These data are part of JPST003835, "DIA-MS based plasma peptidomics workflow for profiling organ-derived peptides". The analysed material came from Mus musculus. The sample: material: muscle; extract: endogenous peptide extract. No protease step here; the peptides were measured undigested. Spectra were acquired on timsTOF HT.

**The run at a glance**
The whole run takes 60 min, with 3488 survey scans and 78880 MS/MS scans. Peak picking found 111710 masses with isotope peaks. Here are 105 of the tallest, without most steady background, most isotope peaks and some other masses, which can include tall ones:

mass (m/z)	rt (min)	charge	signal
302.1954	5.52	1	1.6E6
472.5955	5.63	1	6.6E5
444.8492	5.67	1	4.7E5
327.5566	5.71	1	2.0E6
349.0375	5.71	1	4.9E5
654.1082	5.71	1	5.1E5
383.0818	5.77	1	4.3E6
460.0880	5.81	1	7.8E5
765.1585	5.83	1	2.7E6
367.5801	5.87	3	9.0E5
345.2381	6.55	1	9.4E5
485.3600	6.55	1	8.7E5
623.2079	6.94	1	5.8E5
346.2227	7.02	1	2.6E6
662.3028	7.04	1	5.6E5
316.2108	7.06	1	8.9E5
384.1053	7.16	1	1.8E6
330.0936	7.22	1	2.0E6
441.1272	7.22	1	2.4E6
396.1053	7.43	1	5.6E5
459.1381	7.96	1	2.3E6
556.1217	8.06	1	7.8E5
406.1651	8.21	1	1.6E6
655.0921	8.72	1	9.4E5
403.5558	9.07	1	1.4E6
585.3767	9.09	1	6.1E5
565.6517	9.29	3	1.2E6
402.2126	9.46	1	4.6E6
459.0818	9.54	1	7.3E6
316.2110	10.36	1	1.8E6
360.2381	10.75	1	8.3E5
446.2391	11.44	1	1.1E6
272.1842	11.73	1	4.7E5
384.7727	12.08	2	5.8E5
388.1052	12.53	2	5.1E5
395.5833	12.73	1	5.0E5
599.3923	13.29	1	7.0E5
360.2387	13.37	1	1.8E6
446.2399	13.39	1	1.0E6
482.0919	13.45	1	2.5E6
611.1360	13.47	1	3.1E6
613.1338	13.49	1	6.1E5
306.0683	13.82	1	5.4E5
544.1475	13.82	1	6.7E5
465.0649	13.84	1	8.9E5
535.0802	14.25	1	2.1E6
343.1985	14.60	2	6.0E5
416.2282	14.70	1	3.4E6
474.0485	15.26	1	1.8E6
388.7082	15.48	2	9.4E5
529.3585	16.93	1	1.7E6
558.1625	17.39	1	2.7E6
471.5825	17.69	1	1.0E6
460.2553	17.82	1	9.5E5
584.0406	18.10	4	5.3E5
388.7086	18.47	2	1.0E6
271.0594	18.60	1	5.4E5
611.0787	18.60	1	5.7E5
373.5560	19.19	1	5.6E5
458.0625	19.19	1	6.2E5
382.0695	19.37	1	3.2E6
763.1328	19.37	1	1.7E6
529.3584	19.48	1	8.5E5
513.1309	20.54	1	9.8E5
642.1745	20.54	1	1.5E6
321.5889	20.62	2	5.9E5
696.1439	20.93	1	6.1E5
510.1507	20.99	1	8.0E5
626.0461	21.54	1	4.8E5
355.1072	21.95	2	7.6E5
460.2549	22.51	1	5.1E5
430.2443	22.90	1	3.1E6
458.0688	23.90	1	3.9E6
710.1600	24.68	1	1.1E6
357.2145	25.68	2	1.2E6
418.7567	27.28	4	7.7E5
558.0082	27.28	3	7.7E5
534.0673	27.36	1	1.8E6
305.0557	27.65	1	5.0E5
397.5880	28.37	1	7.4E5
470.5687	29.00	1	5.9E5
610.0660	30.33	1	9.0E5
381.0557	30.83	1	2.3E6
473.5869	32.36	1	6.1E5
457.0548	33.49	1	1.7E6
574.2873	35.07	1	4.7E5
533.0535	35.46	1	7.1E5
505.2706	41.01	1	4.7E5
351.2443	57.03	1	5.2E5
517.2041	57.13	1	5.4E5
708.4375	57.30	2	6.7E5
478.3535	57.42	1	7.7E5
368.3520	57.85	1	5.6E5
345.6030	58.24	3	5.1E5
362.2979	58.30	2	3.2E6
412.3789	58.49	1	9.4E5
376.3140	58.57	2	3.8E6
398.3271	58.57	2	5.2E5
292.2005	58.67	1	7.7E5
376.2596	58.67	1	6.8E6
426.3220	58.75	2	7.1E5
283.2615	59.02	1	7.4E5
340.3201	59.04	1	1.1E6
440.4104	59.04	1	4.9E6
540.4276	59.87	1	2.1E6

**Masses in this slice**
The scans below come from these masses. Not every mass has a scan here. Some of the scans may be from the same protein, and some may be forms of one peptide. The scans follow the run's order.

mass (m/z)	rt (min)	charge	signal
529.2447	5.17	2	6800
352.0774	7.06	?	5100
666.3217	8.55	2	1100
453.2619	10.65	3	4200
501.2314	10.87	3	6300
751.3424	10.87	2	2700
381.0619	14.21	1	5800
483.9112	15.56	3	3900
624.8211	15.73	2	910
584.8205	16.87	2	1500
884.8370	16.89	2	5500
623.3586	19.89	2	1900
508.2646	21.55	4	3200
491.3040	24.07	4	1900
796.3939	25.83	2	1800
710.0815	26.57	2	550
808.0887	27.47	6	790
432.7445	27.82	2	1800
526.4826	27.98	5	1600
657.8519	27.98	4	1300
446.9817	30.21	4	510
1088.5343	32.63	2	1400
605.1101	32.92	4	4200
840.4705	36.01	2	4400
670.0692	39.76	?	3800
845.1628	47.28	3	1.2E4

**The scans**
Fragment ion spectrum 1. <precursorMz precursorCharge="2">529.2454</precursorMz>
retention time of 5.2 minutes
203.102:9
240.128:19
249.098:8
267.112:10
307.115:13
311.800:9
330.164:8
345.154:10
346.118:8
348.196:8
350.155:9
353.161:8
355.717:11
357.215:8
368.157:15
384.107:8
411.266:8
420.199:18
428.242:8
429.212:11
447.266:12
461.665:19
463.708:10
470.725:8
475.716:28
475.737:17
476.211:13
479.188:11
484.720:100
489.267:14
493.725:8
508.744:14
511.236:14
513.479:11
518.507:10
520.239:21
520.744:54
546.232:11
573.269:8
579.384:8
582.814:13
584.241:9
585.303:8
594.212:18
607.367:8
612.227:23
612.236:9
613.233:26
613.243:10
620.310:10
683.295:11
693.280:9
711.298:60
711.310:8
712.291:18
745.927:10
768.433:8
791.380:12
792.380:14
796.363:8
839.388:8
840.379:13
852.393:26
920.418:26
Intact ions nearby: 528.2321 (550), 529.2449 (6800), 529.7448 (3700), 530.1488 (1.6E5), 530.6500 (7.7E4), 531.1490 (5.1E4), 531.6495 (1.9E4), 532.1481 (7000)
Fragment ions: 791.380: y7; 920.418: y8 +E; 267.112: b2 +HE; 368.157: b3 +T; 612.227: b5 +ED; 711.298: b6 +V; 839.388: b7 +K; 420.199: b7++; 484.720: b8++ +E; 330.164: y3-NH3; 249.098: b2-H2O; 479.188: b4-H2O; 594.212: b5-H2O; 693.280: b6-H2O; 475.716: b8-H2O++; 476.211: b8-NH3++; 520.239: precursor-H2O++; 357.215: int. VKE
First choice: HETEDVKEA
Conf.: secure, 99%

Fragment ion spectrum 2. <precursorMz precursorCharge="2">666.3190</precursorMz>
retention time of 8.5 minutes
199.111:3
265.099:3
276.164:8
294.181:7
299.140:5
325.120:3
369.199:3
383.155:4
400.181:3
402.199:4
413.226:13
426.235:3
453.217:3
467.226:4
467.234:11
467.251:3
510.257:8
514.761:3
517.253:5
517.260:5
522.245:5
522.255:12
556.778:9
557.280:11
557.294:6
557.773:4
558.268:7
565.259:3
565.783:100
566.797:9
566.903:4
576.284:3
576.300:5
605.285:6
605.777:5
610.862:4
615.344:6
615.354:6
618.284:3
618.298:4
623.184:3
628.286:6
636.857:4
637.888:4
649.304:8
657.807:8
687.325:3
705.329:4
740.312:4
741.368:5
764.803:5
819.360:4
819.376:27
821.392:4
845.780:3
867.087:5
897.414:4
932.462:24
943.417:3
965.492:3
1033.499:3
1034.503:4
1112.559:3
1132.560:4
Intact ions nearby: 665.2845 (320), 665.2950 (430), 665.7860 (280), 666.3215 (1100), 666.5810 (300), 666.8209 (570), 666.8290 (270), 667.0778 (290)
Fragment ions: 276.164: y2 +TR; 413.226: y3 +H; 576.284: y4 +Y; 705.329: y5 +E; 819.376: y6 +N; 932.462: y7 +L; 1033.499: y8 +T; 517.260: y8++; 565.783: y9++ +P; 299.140: b3 +SNP; 400.181: b4 +T; 558.268: y4-H2O; 687.325: y5-H2O; 1112.559: y9-H2O; 556.778: y9-H2O++; 557.280: y9-NH3++; 383.155: b4-NH3; 657.807: precursor-NH3++; 426.235: int. NPTL; 1034.503: y8 iso1
First choice: SNPTLNEYHTR
Conf.: secure, 99%

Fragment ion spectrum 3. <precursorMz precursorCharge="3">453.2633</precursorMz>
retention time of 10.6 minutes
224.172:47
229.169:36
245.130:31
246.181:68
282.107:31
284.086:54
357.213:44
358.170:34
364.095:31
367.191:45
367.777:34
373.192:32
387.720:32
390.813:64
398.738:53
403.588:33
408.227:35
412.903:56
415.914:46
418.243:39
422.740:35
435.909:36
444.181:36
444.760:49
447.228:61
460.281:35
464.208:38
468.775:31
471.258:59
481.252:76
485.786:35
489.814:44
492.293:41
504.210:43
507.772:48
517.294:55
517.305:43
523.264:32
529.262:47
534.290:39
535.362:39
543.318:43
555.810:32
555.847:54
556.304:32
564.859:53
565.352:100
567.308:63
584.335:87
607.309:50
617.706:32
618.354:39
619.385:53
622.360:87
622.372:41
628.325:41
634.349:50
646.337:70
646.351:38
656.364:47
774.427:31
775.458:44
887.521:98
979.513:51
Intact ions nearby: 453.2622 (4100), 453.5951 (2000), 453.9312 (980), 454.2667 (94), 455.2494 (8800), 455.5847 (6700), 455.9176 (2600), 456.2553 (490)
Fragment ions: 246.181: y2 +VK; 460.281: y4 +DV; 517.294: y5 +G; 646.337: y6 +E; 774.427: y7 +K; 387.720: y7++; 887.521: y8 +I; 564.859: y10++ +KL; 622.372: y11++ +D; 358.170: b3 +NDK; 471.258: b4 +L; 584.335: b5 +I; 628.325: y6-H2O; 492.293: y9-NH3++; 555.847: y10-H2O++; 567.308: b5-NH3; 357.213: int. DKL
First choice: NDKLIKEGDVVK
Conf.: secure, 99%

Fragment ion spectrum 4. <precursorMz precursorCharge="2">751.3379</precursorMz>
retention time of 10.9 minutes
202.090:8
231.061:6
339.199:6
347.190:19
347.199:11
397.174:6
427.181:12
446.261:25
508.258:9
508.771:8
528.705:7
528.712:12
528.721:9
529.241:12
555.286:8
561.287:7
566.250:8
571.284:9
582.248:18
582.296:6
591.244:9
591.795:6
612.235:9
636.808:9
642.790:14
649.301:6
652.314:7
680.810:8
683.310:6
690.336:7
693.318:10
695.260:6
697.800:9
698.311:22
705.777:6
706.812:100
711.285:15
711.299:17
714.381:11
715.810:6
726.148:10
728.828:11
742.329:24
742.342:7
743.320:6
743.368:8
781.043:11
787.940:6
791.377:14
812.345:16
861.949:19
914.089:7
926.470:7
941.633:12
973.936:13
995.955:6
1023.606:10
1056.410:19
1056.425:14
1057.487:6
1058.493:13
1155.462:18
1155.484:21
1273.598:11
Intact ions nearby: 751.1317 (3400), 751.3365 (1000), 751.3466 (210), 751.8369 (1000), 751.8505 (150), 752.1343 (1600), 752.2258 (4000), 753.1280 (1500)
Relative to scan 1, this peptide measures about 444.18 Da heavier. Shared peaks include that scan's y7. Shifted by that mass, divided by the ion's charge: that scan's b2 to 711.299 (b6 here), b3 to 812.345 (b7 here), b5 to 1056.410 (b9 here), b6 to 1155.484 (b10 here), b8++ to 706.812 (b12++ here).
Fragment ions: 347.190: y3 +KEA; 446.261: y4 +V; 561.287: y5 +D; 690.336: y6 +E; 791.377: y7 +T; 1057.487: y9 +HE; 529.241: y9++; 231.061: b2 +DD; 582.248: b5 +TLH; 711.299: b6 +E; 812.345: b7 +T; 1056.410: b9 +ED; 528.712: b9++; 1155.484: b10 +V; 706.812: b12++ +KE; 427.181: b4-H2O; 697.800: b12-H2O++; 698.311: b12-NH3++; 742.329: precursor-H2O++
First choice: DDTLHETEDVKEA
Conf.: secure, 99%

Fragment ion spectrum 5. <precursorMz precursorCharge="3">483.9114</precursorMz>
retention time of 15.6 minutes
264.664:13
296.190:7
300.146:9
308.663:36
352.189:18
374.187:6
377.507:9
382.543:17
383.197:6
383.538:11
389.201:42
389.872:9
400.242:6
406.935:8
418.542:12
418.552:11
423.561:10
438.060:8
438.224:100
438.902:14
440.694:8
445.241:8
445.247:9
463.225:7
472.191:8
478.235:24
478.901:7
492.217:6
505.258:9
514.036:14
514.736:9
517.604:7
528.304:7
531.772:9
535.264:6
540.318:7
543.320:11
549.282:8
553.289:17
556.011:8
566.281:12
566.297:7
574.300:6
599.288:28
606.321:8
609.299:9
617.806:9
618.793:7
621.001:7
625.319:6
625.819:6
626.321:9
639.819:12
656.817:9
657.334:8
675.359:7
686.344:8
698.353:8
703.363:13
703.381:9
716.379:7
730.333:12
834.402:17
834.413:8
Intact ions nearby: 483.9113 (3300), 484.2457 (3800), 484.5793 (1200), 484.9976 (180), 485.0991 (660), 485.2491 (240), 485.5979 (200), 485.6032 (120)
Fragment ions: 606.321: y4; 703.363: y5 +P; 352.189: y5++; 834.413: y6 +M; 400.242: b3 +SRR; 308.663: b5++ +TD; 374.187: b6++ +M; 574.300: b9++ +PFR; 686.344: y5-NH3; 599.288: b5-NH3; 300.146: b5-NH3++; 730.333: b6-NH3; 478.235: precursor-NH3+++
First choice: SRRTDMPFRFH
Conf.: secure, 99%

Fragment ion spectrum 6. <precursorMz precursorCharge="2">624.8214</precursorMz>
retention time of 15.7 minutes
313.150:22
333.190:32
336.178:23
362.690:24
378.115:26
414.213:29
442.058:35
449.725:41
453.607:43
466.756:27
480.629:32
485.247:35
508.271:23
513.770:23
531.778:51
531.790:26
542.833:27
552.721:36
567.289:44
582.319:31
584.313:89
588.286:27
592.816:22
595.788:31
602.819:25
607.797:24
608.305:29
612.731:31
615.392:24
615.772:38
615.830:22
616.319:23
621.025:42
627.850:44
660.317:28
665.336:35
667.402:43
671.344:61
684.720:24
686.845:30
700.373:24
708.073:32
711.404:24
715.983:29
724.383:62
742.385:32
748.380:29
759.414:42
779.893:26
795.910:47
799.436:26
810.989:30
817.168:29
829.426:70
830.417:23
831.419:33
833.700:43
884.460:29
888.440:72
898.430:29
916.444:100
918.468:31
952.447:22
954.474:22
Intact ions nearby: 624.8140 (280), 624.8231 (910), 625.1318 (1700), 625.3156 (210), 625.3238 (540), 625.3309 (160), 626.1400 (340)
Fragment ions: 333.190: y2 +KW; 665.336: y6; 414.213: b4; 485.247: b5 +A; 584.313: b6 +V; 671.344: b7 +S; 336.178: b7++; 742.385: b8 +A; 829.426: b9 +S; 916.444: b10 +S; 567.289: b6-NH3; 724.383: b8-H2O; 362.690: b8-H2O++; 898.430: b10-H2O; 449.725: b10-H2O++; 513.770: b11-H2O++; 616.319: precursor-NH3++
First choice: [Acetyl]-AGRSAVSASSKW
Conf.: secure, 99%

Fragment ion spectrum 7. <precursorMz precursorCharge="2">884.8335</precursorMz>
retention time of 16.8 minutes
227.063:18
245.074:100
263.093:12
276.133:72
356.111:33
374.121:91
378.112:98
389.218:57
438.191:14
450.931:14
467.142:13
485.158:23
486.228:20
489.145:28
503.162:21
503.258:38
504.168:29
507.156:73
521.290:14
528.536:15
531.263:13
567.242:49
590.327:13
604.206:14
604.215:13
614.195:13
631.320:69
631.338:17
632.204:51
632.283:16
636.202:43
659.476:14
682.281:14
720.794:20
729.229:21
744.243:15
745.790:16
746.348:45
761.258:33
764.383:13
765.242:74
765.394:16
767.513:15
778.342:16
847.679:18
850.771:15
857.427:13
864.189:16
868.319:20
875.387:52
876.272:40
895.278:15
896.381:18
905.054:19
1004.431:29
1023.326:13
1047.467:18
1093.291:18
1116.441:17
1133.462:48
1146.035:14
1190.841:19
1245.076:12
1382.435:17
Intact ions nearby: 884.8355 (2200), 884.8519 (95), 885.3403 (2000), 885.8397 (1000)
Fragment ions: 378.112: y3 +DED; 507.156: y4 +E; 636.202: y5 +E; 765.242: y6 +E; 1023.326: y8 +EE; 276.133: b2 +FQ; 389.218: b3 +I; 503.258: b4 +N; 631.320: b5 +Q; 746.348: b6 +D; 875.387: b7 +E; 1004.431: b8 +E; 1133.462: b9 +E; 245.074: y2-H2O; 489.145: y4-H2O; 876.272: y7-H2O; 486.228: b4-NH3; 1116.441: b9-NH3; 356.111: int. DEE-H2O; 374.121: int. DEE; 503.162: int. DEEE
First choice: FQINQDEEEEEDED
Conf.: secure, 99%

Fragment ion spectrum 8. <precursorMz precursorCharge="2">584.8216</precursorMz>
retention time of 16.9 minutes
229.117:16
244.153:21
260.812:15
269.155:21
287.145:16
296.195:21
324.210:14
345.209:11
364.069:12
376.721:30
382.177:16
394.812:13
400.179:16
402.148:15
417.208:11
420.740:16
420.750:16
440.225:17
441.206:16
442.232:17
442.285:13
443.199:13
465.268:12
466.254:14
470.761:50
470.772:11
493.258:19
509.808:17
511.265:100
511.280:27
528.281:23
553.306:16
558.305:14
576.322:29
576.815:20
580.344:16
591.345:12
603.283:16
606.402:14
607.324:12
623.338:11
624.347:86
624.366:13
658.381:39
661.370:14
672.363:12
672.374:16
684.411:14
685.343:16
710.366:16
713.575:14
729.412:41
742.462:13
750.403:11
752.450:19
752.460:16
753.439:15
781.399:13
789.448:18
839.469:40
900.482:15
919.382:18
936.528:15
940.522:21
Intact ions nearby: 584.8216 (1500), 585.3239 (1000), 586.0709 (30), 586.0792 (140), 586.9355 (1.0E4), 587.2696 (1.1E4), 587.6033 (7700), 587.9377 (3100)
Fragment ions: 440.225: y4; 511.265: y5 +A; 624.347: y6 +L; 752.450: y7 +K; 376.721: y7++; 839.469: y8 +S; 940.522: y9 +T; 470.761: y9++; 528.281: y10++ +D; 229.117: b2 +LD; 658.381: b6; 729.412: b7 +A; 900.482: b9 +GN; 607.324: y6-NH3; 442.232: b9-NH3++
First choice: LDTSKLAGNLH
Conf.: secure, 99%

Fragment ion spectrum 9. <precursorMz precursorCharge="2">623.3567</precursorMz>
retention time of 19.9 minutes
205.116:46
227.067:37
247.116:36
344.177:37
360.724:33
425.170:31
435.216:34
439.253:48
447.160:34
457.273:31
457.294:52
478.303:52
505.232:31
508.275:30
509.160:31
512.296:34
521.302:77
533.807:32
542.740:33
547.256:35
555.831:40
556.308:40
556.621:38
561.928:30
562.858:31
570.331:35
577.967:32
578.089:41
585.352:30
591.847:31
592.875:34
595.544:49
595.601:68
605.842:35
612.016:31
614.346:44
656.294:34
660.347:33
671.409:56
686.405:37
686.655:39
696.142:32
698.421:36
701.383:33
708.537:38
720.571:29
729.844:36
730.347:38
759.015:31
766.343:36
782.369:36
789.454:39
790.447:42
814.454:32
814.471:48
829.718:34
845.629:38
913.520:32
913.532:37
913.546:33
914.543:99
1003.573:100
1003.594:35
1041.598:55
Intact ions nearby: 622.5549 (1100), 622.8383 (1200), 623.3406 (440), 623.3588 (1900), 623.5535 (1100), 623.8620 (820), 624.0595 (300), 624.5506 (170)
Fragment ions: 205.116: y2 +SV; 789.454: y7; 1003.573: y9 +TL; 344.177: b3 +LET; 457.273: b4 +L; 585.352: b5 +K; 686.405: b6 +T; 814.471: b7 +Q; 913.532: b8 +V; 1041.598: b9 +Q; 521.302: b9++; 439.253: b4-H2O; 512.296: b9-H2O++; 556.308: b10-NH3++; 614.346: precursor-H2O++
First choice: LETLKTQVQSV
Conf.: secure, 99%

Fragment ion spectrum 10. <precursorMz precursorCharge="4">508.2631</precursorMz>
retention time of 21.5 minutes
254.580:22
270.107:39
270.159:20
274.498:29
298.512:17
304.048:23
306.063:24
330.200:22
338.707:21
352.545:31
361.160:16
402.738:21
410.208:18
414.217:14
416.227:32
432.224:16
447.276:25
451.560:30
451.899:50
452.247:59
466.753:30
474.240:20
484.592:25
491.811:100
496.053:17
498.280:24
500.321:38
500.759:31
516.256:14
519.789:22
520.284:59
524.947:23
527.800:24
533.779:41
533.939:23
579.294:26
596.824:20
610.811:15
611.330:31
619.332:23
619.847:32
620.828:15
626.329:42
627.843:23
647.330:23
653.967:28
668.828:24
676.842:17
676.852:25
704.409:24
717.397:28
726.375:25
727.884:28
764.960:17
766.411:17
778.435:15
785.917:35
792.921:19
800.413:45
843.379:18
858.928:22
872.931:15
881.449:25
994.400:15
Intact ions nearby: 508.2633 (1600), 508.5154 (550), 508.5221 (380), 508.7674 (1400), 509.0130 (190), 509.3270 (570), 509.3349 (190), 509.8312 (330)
Fragment ions: 432.224: y3 +YLH; 579.294: y4 +F; 474.240: y8++; 619.332: b11++; 676.842: b12++ +D; 451.560: b12+++; 726.375: b13++ +V; 484.592: b13+++; 881.449: b15++ +FY; 414.217: y3-H2O; 452.247: b8-NH3++; 533.779: b9-NH3++; 610.811: b11-NH3++; 872.931: b15-NH3++
First choice: RRPPGREAYPGDVFYLH
Conf.: probable, 90%

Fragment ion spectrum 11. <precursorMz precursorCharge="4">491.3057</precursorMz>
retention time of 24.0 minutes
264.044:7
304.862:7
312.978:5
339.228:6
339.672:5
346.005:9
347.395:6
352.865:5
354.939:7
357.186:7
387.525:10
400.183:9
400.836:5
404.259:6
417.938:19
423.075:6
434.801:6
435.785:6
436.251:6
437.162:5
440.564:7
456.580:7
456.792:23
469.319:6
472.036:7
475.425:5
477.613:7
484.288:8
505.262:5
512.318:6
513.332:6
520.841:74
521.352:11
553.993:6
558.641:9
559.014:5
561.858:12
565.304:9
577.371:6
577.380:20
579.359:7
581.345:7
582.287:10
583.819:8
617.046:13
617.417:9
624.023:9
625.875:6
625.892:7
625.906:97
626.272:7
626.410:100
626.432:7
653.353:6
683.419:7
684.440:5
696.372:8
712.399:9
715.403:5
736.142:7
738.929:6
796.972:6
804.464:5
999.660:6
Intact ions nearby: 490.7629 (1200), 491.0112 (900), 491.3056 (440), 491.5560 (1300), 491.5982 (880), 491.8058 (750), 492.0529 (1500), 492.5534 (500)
Fragment ions: 435.785: y7++; 520.841: y9++ +GI; 577.380: y10++ +L; 625.906: y11++ +P; 683.419: y12++ +D; 804.464: y14++ +NQ; 617.046: y16+++ +KI; 712.399: b6; 738.929: y13-NH3++; 579.359: b5-H2O; 484.288: int. KINQ; 626.410: y11++ iso1
First choice: IKINQDPLGIQGRRILK
Conf.: secure, 99%

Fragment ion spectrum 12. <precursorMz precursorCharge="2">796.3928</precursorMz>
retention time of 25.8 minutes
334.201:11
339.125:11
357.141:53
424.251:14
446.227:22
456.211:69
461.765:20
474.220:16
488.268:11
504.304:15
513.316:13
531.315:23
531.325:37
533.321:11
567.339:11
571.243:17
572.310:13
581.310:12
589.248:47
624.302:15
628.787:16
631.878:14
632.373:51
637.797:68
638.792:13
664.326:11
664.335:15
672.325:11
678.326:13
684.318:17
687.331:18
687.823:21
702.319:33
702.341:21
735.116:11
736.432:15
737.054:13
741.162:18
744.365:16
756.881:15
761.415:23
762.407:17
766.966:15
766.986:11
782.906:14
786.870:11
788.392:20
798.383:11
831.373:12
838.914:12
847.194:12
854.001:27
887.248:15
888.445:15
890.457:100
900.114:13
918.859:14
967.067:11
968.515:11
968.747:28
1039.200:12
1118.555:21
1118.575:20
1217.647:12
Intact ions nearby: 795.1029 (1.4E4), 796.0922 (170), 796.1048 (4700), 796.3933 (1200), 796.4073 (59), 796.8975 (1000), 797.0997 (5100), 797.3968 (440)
Fragment ions: 531.325: y5; 632.373: y6 +T; 761.415: y7 +E; 890.457: y8 +E; 1118.575: y10 +DL; 1217.647: y11 +V; 474.220: b5; 589.248: b6 +D; 831.373: b8 +LE; 637.797: b12++; 687.331: b13++ +V; 513.316: y5-H2O; 357.141: b4-H2O; 456.211: b5-H2O; 684.318: b7-H2O; 628.787: b12-H2O++; 678.326: b13-H2O++; 446.227: a5
First choice: ADTSVDLEETGRVLS
Conf.: secure, 99%

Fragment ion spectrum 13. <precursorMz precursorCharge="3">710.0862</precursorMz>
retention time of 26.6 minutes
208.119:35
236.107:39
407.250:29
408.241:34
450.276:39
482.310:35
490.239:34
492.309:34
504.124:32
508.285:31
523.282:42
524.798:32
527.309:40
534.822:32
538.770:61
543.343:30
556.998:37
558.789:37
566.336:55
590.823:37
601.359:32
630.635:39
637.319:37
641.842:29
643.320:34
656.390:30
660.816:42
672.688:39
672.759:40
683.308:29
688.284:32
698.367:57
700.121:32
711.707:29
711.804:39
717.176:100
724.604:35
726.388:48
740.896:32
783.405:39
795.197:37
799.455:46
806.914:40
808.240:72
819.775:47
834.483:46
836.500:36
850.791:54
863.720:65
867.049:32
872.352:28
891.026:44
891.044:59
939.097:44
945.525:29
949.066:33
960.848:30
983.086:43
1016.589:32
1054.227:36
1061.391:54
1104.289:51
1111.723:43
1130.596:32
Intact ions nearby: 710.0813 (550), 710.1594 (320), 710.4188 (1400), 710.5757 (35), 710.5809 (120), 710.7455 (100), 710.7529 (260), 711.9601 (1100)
Fragment ions: nothing assigned
First choice: not identified

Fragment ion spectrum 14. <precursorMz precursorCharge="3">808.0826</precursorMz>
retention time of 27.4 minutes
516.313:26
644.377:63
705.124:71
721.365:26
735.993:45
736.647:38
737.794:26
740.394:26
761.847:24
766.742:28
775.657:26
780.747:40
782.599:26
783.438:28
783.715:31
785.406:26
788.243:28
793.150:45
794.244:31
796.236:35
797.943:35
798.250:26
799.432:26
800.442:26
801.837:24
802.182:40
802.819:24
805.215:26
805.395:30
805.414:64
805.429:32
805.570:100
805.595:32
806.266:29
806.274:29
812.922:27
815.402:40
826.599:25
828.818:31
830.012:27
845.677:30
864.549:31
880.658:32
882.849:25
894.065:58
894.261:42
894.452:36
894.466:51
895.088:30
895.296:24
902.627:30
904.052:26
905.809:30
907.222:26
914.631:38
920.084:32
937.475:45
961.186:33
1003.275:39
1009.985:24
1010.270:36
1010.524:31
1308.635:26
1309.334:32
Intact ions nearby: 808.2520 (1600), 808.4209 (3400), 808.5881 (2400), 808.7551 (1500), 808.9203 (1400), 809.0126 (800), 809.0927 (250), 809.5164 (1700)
Fragment ions: nothing assigned
First choice: no peptide assigned

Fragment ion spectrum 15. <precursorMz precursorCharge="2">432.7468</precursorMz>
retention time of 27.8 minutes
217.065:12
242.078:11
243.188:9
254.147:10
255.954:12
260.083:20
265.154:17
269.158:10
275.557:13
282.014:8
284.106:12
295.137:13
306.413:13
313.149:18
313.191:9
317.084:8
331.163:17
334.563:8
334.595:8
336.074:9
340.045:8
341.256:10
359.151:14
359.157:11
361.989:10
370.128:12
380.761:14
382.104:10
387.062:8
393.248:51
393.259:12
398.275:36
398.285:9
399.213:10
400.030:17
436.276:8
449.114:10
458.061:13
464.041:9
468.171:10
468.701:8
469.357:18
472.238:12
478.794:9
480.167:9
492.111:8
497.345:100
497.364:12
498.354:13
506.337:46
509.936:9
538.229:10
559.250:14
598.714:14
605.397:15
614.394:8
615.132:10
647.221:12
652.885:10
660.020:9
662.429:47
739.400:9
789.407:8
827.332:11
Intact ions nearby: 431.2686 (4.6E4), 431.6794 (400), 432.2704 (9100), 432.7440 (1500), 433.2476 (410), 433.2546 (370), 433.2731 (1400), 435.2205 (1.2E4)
Fragment ions: 265.154: y2 +VF; 393.248: y3 +K; 506.337: y4 +I; 605.397: y5 +V; 662.429: y6 +G; 260.083: b3 +SDG; 359.157: b4 +V; 472.238: b5 +I; 242.078: b3-H2O; 341.256: int. VIK; 398.275: int. GVIK
First choice: SDGVIKVF
Conf.: secure, 99%

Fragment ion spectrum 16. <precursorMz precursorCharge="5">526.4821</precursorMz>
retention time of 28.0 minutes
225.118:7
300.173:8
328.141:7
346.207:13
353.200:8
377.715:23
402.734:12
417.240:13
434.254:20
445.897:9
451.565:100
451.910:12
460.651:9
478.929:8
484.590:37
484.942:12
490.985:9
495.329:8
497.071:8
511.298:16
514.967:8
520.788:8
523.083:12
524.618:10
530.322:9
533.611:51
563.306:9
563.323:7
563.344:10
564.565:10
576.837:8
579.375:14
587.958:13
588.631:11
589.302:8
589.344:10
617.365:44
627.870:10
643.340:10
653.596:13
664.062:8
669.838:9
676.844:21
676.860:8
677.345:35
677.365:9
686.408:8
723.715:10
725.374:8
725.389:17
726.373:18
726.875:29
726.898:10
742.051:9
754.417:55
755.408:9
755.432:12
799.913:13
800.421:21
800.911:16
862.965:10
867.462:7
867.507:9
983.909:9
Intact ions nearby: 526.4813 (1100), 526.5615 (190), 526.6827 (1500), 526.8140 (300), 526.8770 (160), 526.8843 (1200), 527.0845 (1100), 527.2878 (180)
Relative to scan 10, this peptide measures about 598.35 Da heavier. Shared peaks include scan 10's b12++, b12+++, b13++ and b13+++.
Fragment ions: 530.322: y4; 617.365: y5 +S; 754.417: y6 +H; 377.715: y6++; 867.507: y7 +L; 434.254: y7++; 676.844: b12++; 451.565: b12+++; 726.373: b13++ +V; 484.590: b13+++; 799.913: b14++ +F; 533.611: b14+++; 587.958: b15+++ +Y; 300.173: y5-H2O++; 523.083: precursor-NH3^5; 726.875: b13++ iso1; 800.421: b14++ iso1
First choice: RRPPGREAYPGDVFYLHSRLLE
Conf.: probable, 90%

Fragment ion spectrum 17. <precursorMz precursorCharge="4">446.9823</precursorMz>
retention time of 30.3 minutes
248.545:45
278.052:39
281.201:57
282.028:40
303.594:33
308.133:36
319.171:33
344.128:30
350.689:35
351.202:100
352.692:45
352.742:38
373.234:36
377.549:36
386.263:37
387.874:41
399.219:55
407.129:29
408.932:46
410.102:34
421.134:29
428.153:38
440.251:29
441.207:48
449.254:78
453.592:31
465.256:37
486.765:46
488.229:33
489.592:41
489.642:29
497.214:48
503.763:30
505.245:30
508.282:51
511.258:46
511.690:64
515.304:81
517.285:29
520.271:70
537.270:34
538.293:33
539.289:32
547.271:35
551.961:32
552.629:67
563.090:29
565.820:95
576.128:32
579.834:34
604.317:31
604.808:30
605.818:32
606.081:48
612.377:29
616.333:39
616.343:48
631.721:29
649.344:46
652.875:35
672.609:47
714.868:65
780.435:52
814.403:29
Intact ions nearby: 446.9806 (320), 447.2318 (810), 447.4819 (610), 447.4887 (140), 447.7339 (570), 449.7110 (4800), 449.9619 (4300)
Fragment ions: 351.202: y3 +GFK; 649.344: y11++; 714.868: y12++ +M; 551.961: y14+++ +PK; 488.229: b4; 616.333: b5 +K; 486.765: b8++ +MPK; 511.258: y9-NH3++
First choice: MPKMKMPKFSMPGFK
Conf.: probable, 90%

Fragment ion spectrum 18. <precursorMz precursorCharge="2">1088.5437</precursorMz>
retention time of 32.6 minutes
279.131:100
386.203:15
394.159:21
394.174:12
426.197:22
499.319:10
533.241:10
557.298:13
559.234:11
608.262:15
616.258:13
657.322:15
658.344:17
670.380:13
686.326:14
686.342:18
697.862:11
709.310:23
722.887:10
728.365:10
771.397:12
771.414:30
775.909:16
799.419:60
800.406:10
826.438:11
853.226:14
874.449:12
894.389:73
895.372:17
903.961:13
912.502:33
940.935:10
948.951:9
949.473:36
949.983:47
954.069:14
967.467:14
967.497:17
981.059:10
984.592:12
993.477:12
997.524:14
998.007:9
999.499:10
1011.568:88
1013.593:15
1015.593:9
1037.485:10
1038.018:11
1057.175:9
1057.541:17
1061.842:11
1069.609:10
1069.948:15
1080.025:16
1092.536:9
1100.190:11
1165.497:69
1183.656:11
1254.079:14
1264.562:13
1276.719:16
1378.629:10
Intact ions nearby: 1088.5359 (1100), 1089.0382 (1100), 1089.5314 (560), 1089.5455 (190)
Fragment ions: 279.131: y2 +PY; 394.159: y3 +D; 608.262: y5 +VD; 709.310: y6 +T; 894.389: y8 +GQ; 1165.497: y11 +GDV; 1264.562: y12 +V; 874.449: y16++; 967.467: y18++ +EG; 557.298: b5; 686.342: b6 +E; 799.419: b7 +I; 912.502: b8 +L; 1011.568: b9 +V; 949.473: b18++; 998.007: b19++ +P; 775.909: b15-H2O++; 658.344: a6; 1080.025: precursor-NH3++; 386.203: int. VGQT; 949.983: b18++ iso1
First choice: LEEGKEILVGDVGQTVDDPY
Conf.: secure, 99%

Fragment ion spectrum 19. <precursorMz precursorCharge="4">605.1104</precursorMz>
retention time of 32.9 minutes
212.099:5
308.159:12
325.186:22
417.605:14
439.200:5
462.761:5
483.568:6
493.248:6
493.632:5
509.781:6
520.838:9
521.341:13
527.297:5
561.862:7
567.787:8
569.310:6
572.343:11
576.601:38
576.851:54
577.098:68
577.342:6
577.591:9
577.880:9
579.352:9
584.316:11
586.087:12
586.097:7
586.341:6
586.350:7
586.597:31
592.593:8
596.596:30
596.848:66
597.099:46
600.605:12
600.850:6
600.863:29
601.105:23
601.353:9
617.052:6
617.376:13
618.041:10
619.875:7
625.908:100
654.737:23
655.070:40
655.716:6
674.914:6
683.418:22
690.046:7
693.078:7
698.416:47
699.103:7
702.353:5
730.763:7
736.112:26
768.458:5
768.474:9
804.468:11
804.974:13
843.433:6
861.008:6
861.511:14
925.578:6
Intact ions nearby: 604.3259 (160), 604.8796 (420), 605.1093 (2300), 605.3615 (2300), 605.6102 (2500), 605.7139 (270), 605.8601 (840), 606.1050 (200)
Against scan 11, the neutral mass is about 455.22 Da heavier. Shared peaks include that scan's y9++, y11++, y12++, y14++ and y16+++.
Fragment ions: 520.838: y9++; 625.908: y11++ +PL; 417.605: y11+++; 683.418: y12++ +D; 804.468: y14++ +NQ; 861.008: y15++ +I; 617.052: y16+++ +K; 654.737: y17+++ +I; 698.416: y18+++ +M; 736.112: y19+++ +L; 768.458: y20+++ +P; 576.601: y20++++; 212.099: b2 +NP; 325.186: b3 +L; 569.310: b5 +MI; 584.316: b10++; 674.914: y12-NH3++; 308.159: b3-NH3; 439.200: b4-NH3; 600.605: precursor-H2O++++; 600.850: precursor-NH3++++; 576.851: y20++++ iso1; 577.098: y20++++ iso2; 655.070: y17+++ iso1; 804.974: y14++ iso1
First choice: NPLMIKINQDPLGIQGRRILK
Conf.: secure, 99%

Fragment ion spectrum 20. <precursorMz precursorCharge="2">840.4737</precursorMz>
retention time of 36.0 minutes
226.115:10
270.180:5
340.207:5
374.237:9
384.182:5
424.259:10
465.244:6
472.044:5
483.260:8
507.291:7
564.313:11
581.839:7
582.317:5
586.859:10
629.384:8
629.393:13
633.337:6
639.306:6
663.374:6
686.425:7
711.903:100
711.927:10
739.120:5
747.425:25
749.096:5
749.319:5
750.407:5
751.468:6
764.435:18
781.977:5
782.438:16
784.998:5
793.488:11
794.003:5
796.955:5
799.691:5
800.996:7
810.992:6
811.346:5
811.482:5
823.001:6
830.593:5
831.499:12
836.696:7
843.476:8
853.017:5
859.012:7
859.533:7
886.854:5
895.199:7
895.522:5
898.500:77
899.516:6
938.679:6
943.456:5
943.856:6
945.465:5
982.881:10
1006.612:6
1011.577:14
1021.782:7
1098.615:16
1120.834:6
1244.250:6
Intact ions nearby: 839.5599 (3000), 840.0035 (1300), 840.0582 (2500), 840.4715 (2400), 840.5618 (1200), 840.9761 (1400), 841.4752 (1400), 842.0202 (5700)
Fragment ions: 374.237: y3 +NLK; 686.425: y6 +VNV; 898.500: y8 +PD; 1011.577: y9 +I; 1098.615: y10 +S; 663.374: y12++ +QV; 711.903: y13++ +P; 747.425: y14++ +A; 483.260: b5; 582.317: b6 +V; 782.438: b8 +SI; 465.244: b5-H2O; 564.313: b6-H2O; 764.435: b8-H2O; 639.306: int. PDVNVN
First choice: VSAPQVSIPDVNVNLK
Conf.: secure, 98%

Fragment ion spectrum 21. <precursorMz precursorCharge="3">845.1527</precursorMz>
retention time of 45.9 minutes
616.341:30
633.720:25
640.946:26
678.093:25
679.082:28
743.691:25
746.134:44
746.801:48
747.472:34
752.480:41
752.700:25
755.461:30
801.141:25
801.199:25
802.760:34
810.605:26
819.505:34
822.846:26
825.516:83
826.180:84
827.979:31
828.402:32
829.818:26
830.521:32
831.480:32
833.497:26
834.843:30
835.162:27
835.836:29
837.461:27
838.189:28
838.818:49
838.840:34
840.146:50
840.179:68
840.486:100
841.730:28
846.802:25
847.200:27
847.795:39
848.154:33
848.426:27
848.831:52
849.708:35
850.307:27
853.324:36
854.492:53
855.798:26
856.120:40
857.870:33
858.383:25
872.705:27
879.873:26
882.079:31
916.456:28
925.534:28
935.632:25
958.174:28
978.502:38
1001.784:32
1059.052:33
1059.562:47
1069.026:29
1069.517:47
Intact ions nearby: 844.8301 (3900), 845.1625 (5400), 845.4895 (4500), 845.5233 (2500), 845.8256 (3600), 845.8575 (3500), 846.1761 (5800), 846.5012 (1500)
Fragment ions: nothing assigned
First choice: not identified

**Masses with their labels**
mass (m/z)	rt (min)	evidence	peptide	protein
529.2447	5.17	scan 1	HETEDVKEA	Uqcrb
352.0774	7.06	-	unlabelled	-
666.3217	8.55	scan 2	SNPTLNEYHTR	Apoa1
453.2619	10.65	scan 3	NDKLIKEGDVVK	Atp5f1a
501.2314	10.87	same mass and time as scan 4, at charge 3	DDTLHETEDVKEA	Uqcrb
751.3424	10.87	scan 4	DDTLHETEDVKEA	Uqcrb
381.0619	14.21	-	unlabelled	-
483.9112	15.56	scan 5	SRRTDMPFRFH	Naga
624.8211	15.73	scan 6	[Acetyl]-AGRSAVSASSKW	Uqcrb
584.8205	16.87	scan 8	LDTSKLAGNLH	Ahnak
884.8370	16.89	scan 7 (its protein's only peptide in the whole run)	FQINQDEEEEEDED	Rpl22 (rests on one peptide)
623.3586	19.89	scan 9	LETLKTQVQSV	Apoa1
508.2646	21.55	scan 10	RRPPGREAYPGDVFYLH	Atp5f1a
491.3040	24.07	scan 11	IKINQDPLGIQGRRILK	Naga
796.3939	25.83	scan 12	ADTSVDLEETGRVLS	Atp5f1a
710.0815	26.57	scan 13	unlabelled	-
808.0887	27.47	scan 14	unlabelled	-
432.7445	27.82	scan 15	SDGVIKVF	Cfl1
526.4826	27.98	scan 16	RRPPGREAYPGDVFYLHSRLLE	Atp5f1a
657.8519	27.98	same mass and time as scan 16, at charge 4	RRPPGREAYPGDVFYLHSRLLE	Atp5f1a
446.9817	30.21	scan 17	MPKMKMPKFSMPGFK	Ahnak
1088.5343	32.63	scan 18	LEEGKEILVGDVGQTVDDPY	Cfl1
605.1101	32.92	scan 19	NPLMIKINQDPLGIQGRRILK	Naga
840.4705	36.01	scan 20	VSAPQVSIPDVNVNLK	Ahnak
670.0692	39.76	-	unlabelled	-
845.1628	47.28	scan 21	unlabelled	-

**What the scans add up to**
- Scans 1, 4 and 6: 3 peptides of Cytochrome b-c1 complex subunit 7 (Uqcrb, Q9D855). These scans cover residues 2-13 and 35-47 of its 111 residues.
- Scans 2 and 9: 2 peptides of Apolipoprotein A-I (Apoa1, Q00623). These scans cover residues 206-216 and 243-253 of its 264 residues.
- Scans 3, 10, 12 and 16: 4 peptides of ATP synthase F(1) complex subunit alpha, mitochondrial (Atp5f1a, Q03265). These scans cover residues 62-76, 121-132 and 329-350 of its 553 residues.
- Scans 5, 11 and 19: 3 peptides of Alpha-N-acetylgalactosaminidase (Naga, Q9QWR8). These scans cover residues 299-319 and 342-352 of its 415 residues.
- Scans 8, 17 and 20: 3 peptides of AHNAK nucleoprotein (Ahnak, E9Q616). These scans cover residues 1253-1267, 4969-4984 and 5381-5391 of its 5656 residues.
- Scans 15 and 18: 2 peptides of Cofilin-1 (Cfl1, P18760). These scans cover residues 8-15 and 49-68 of its 166 residues.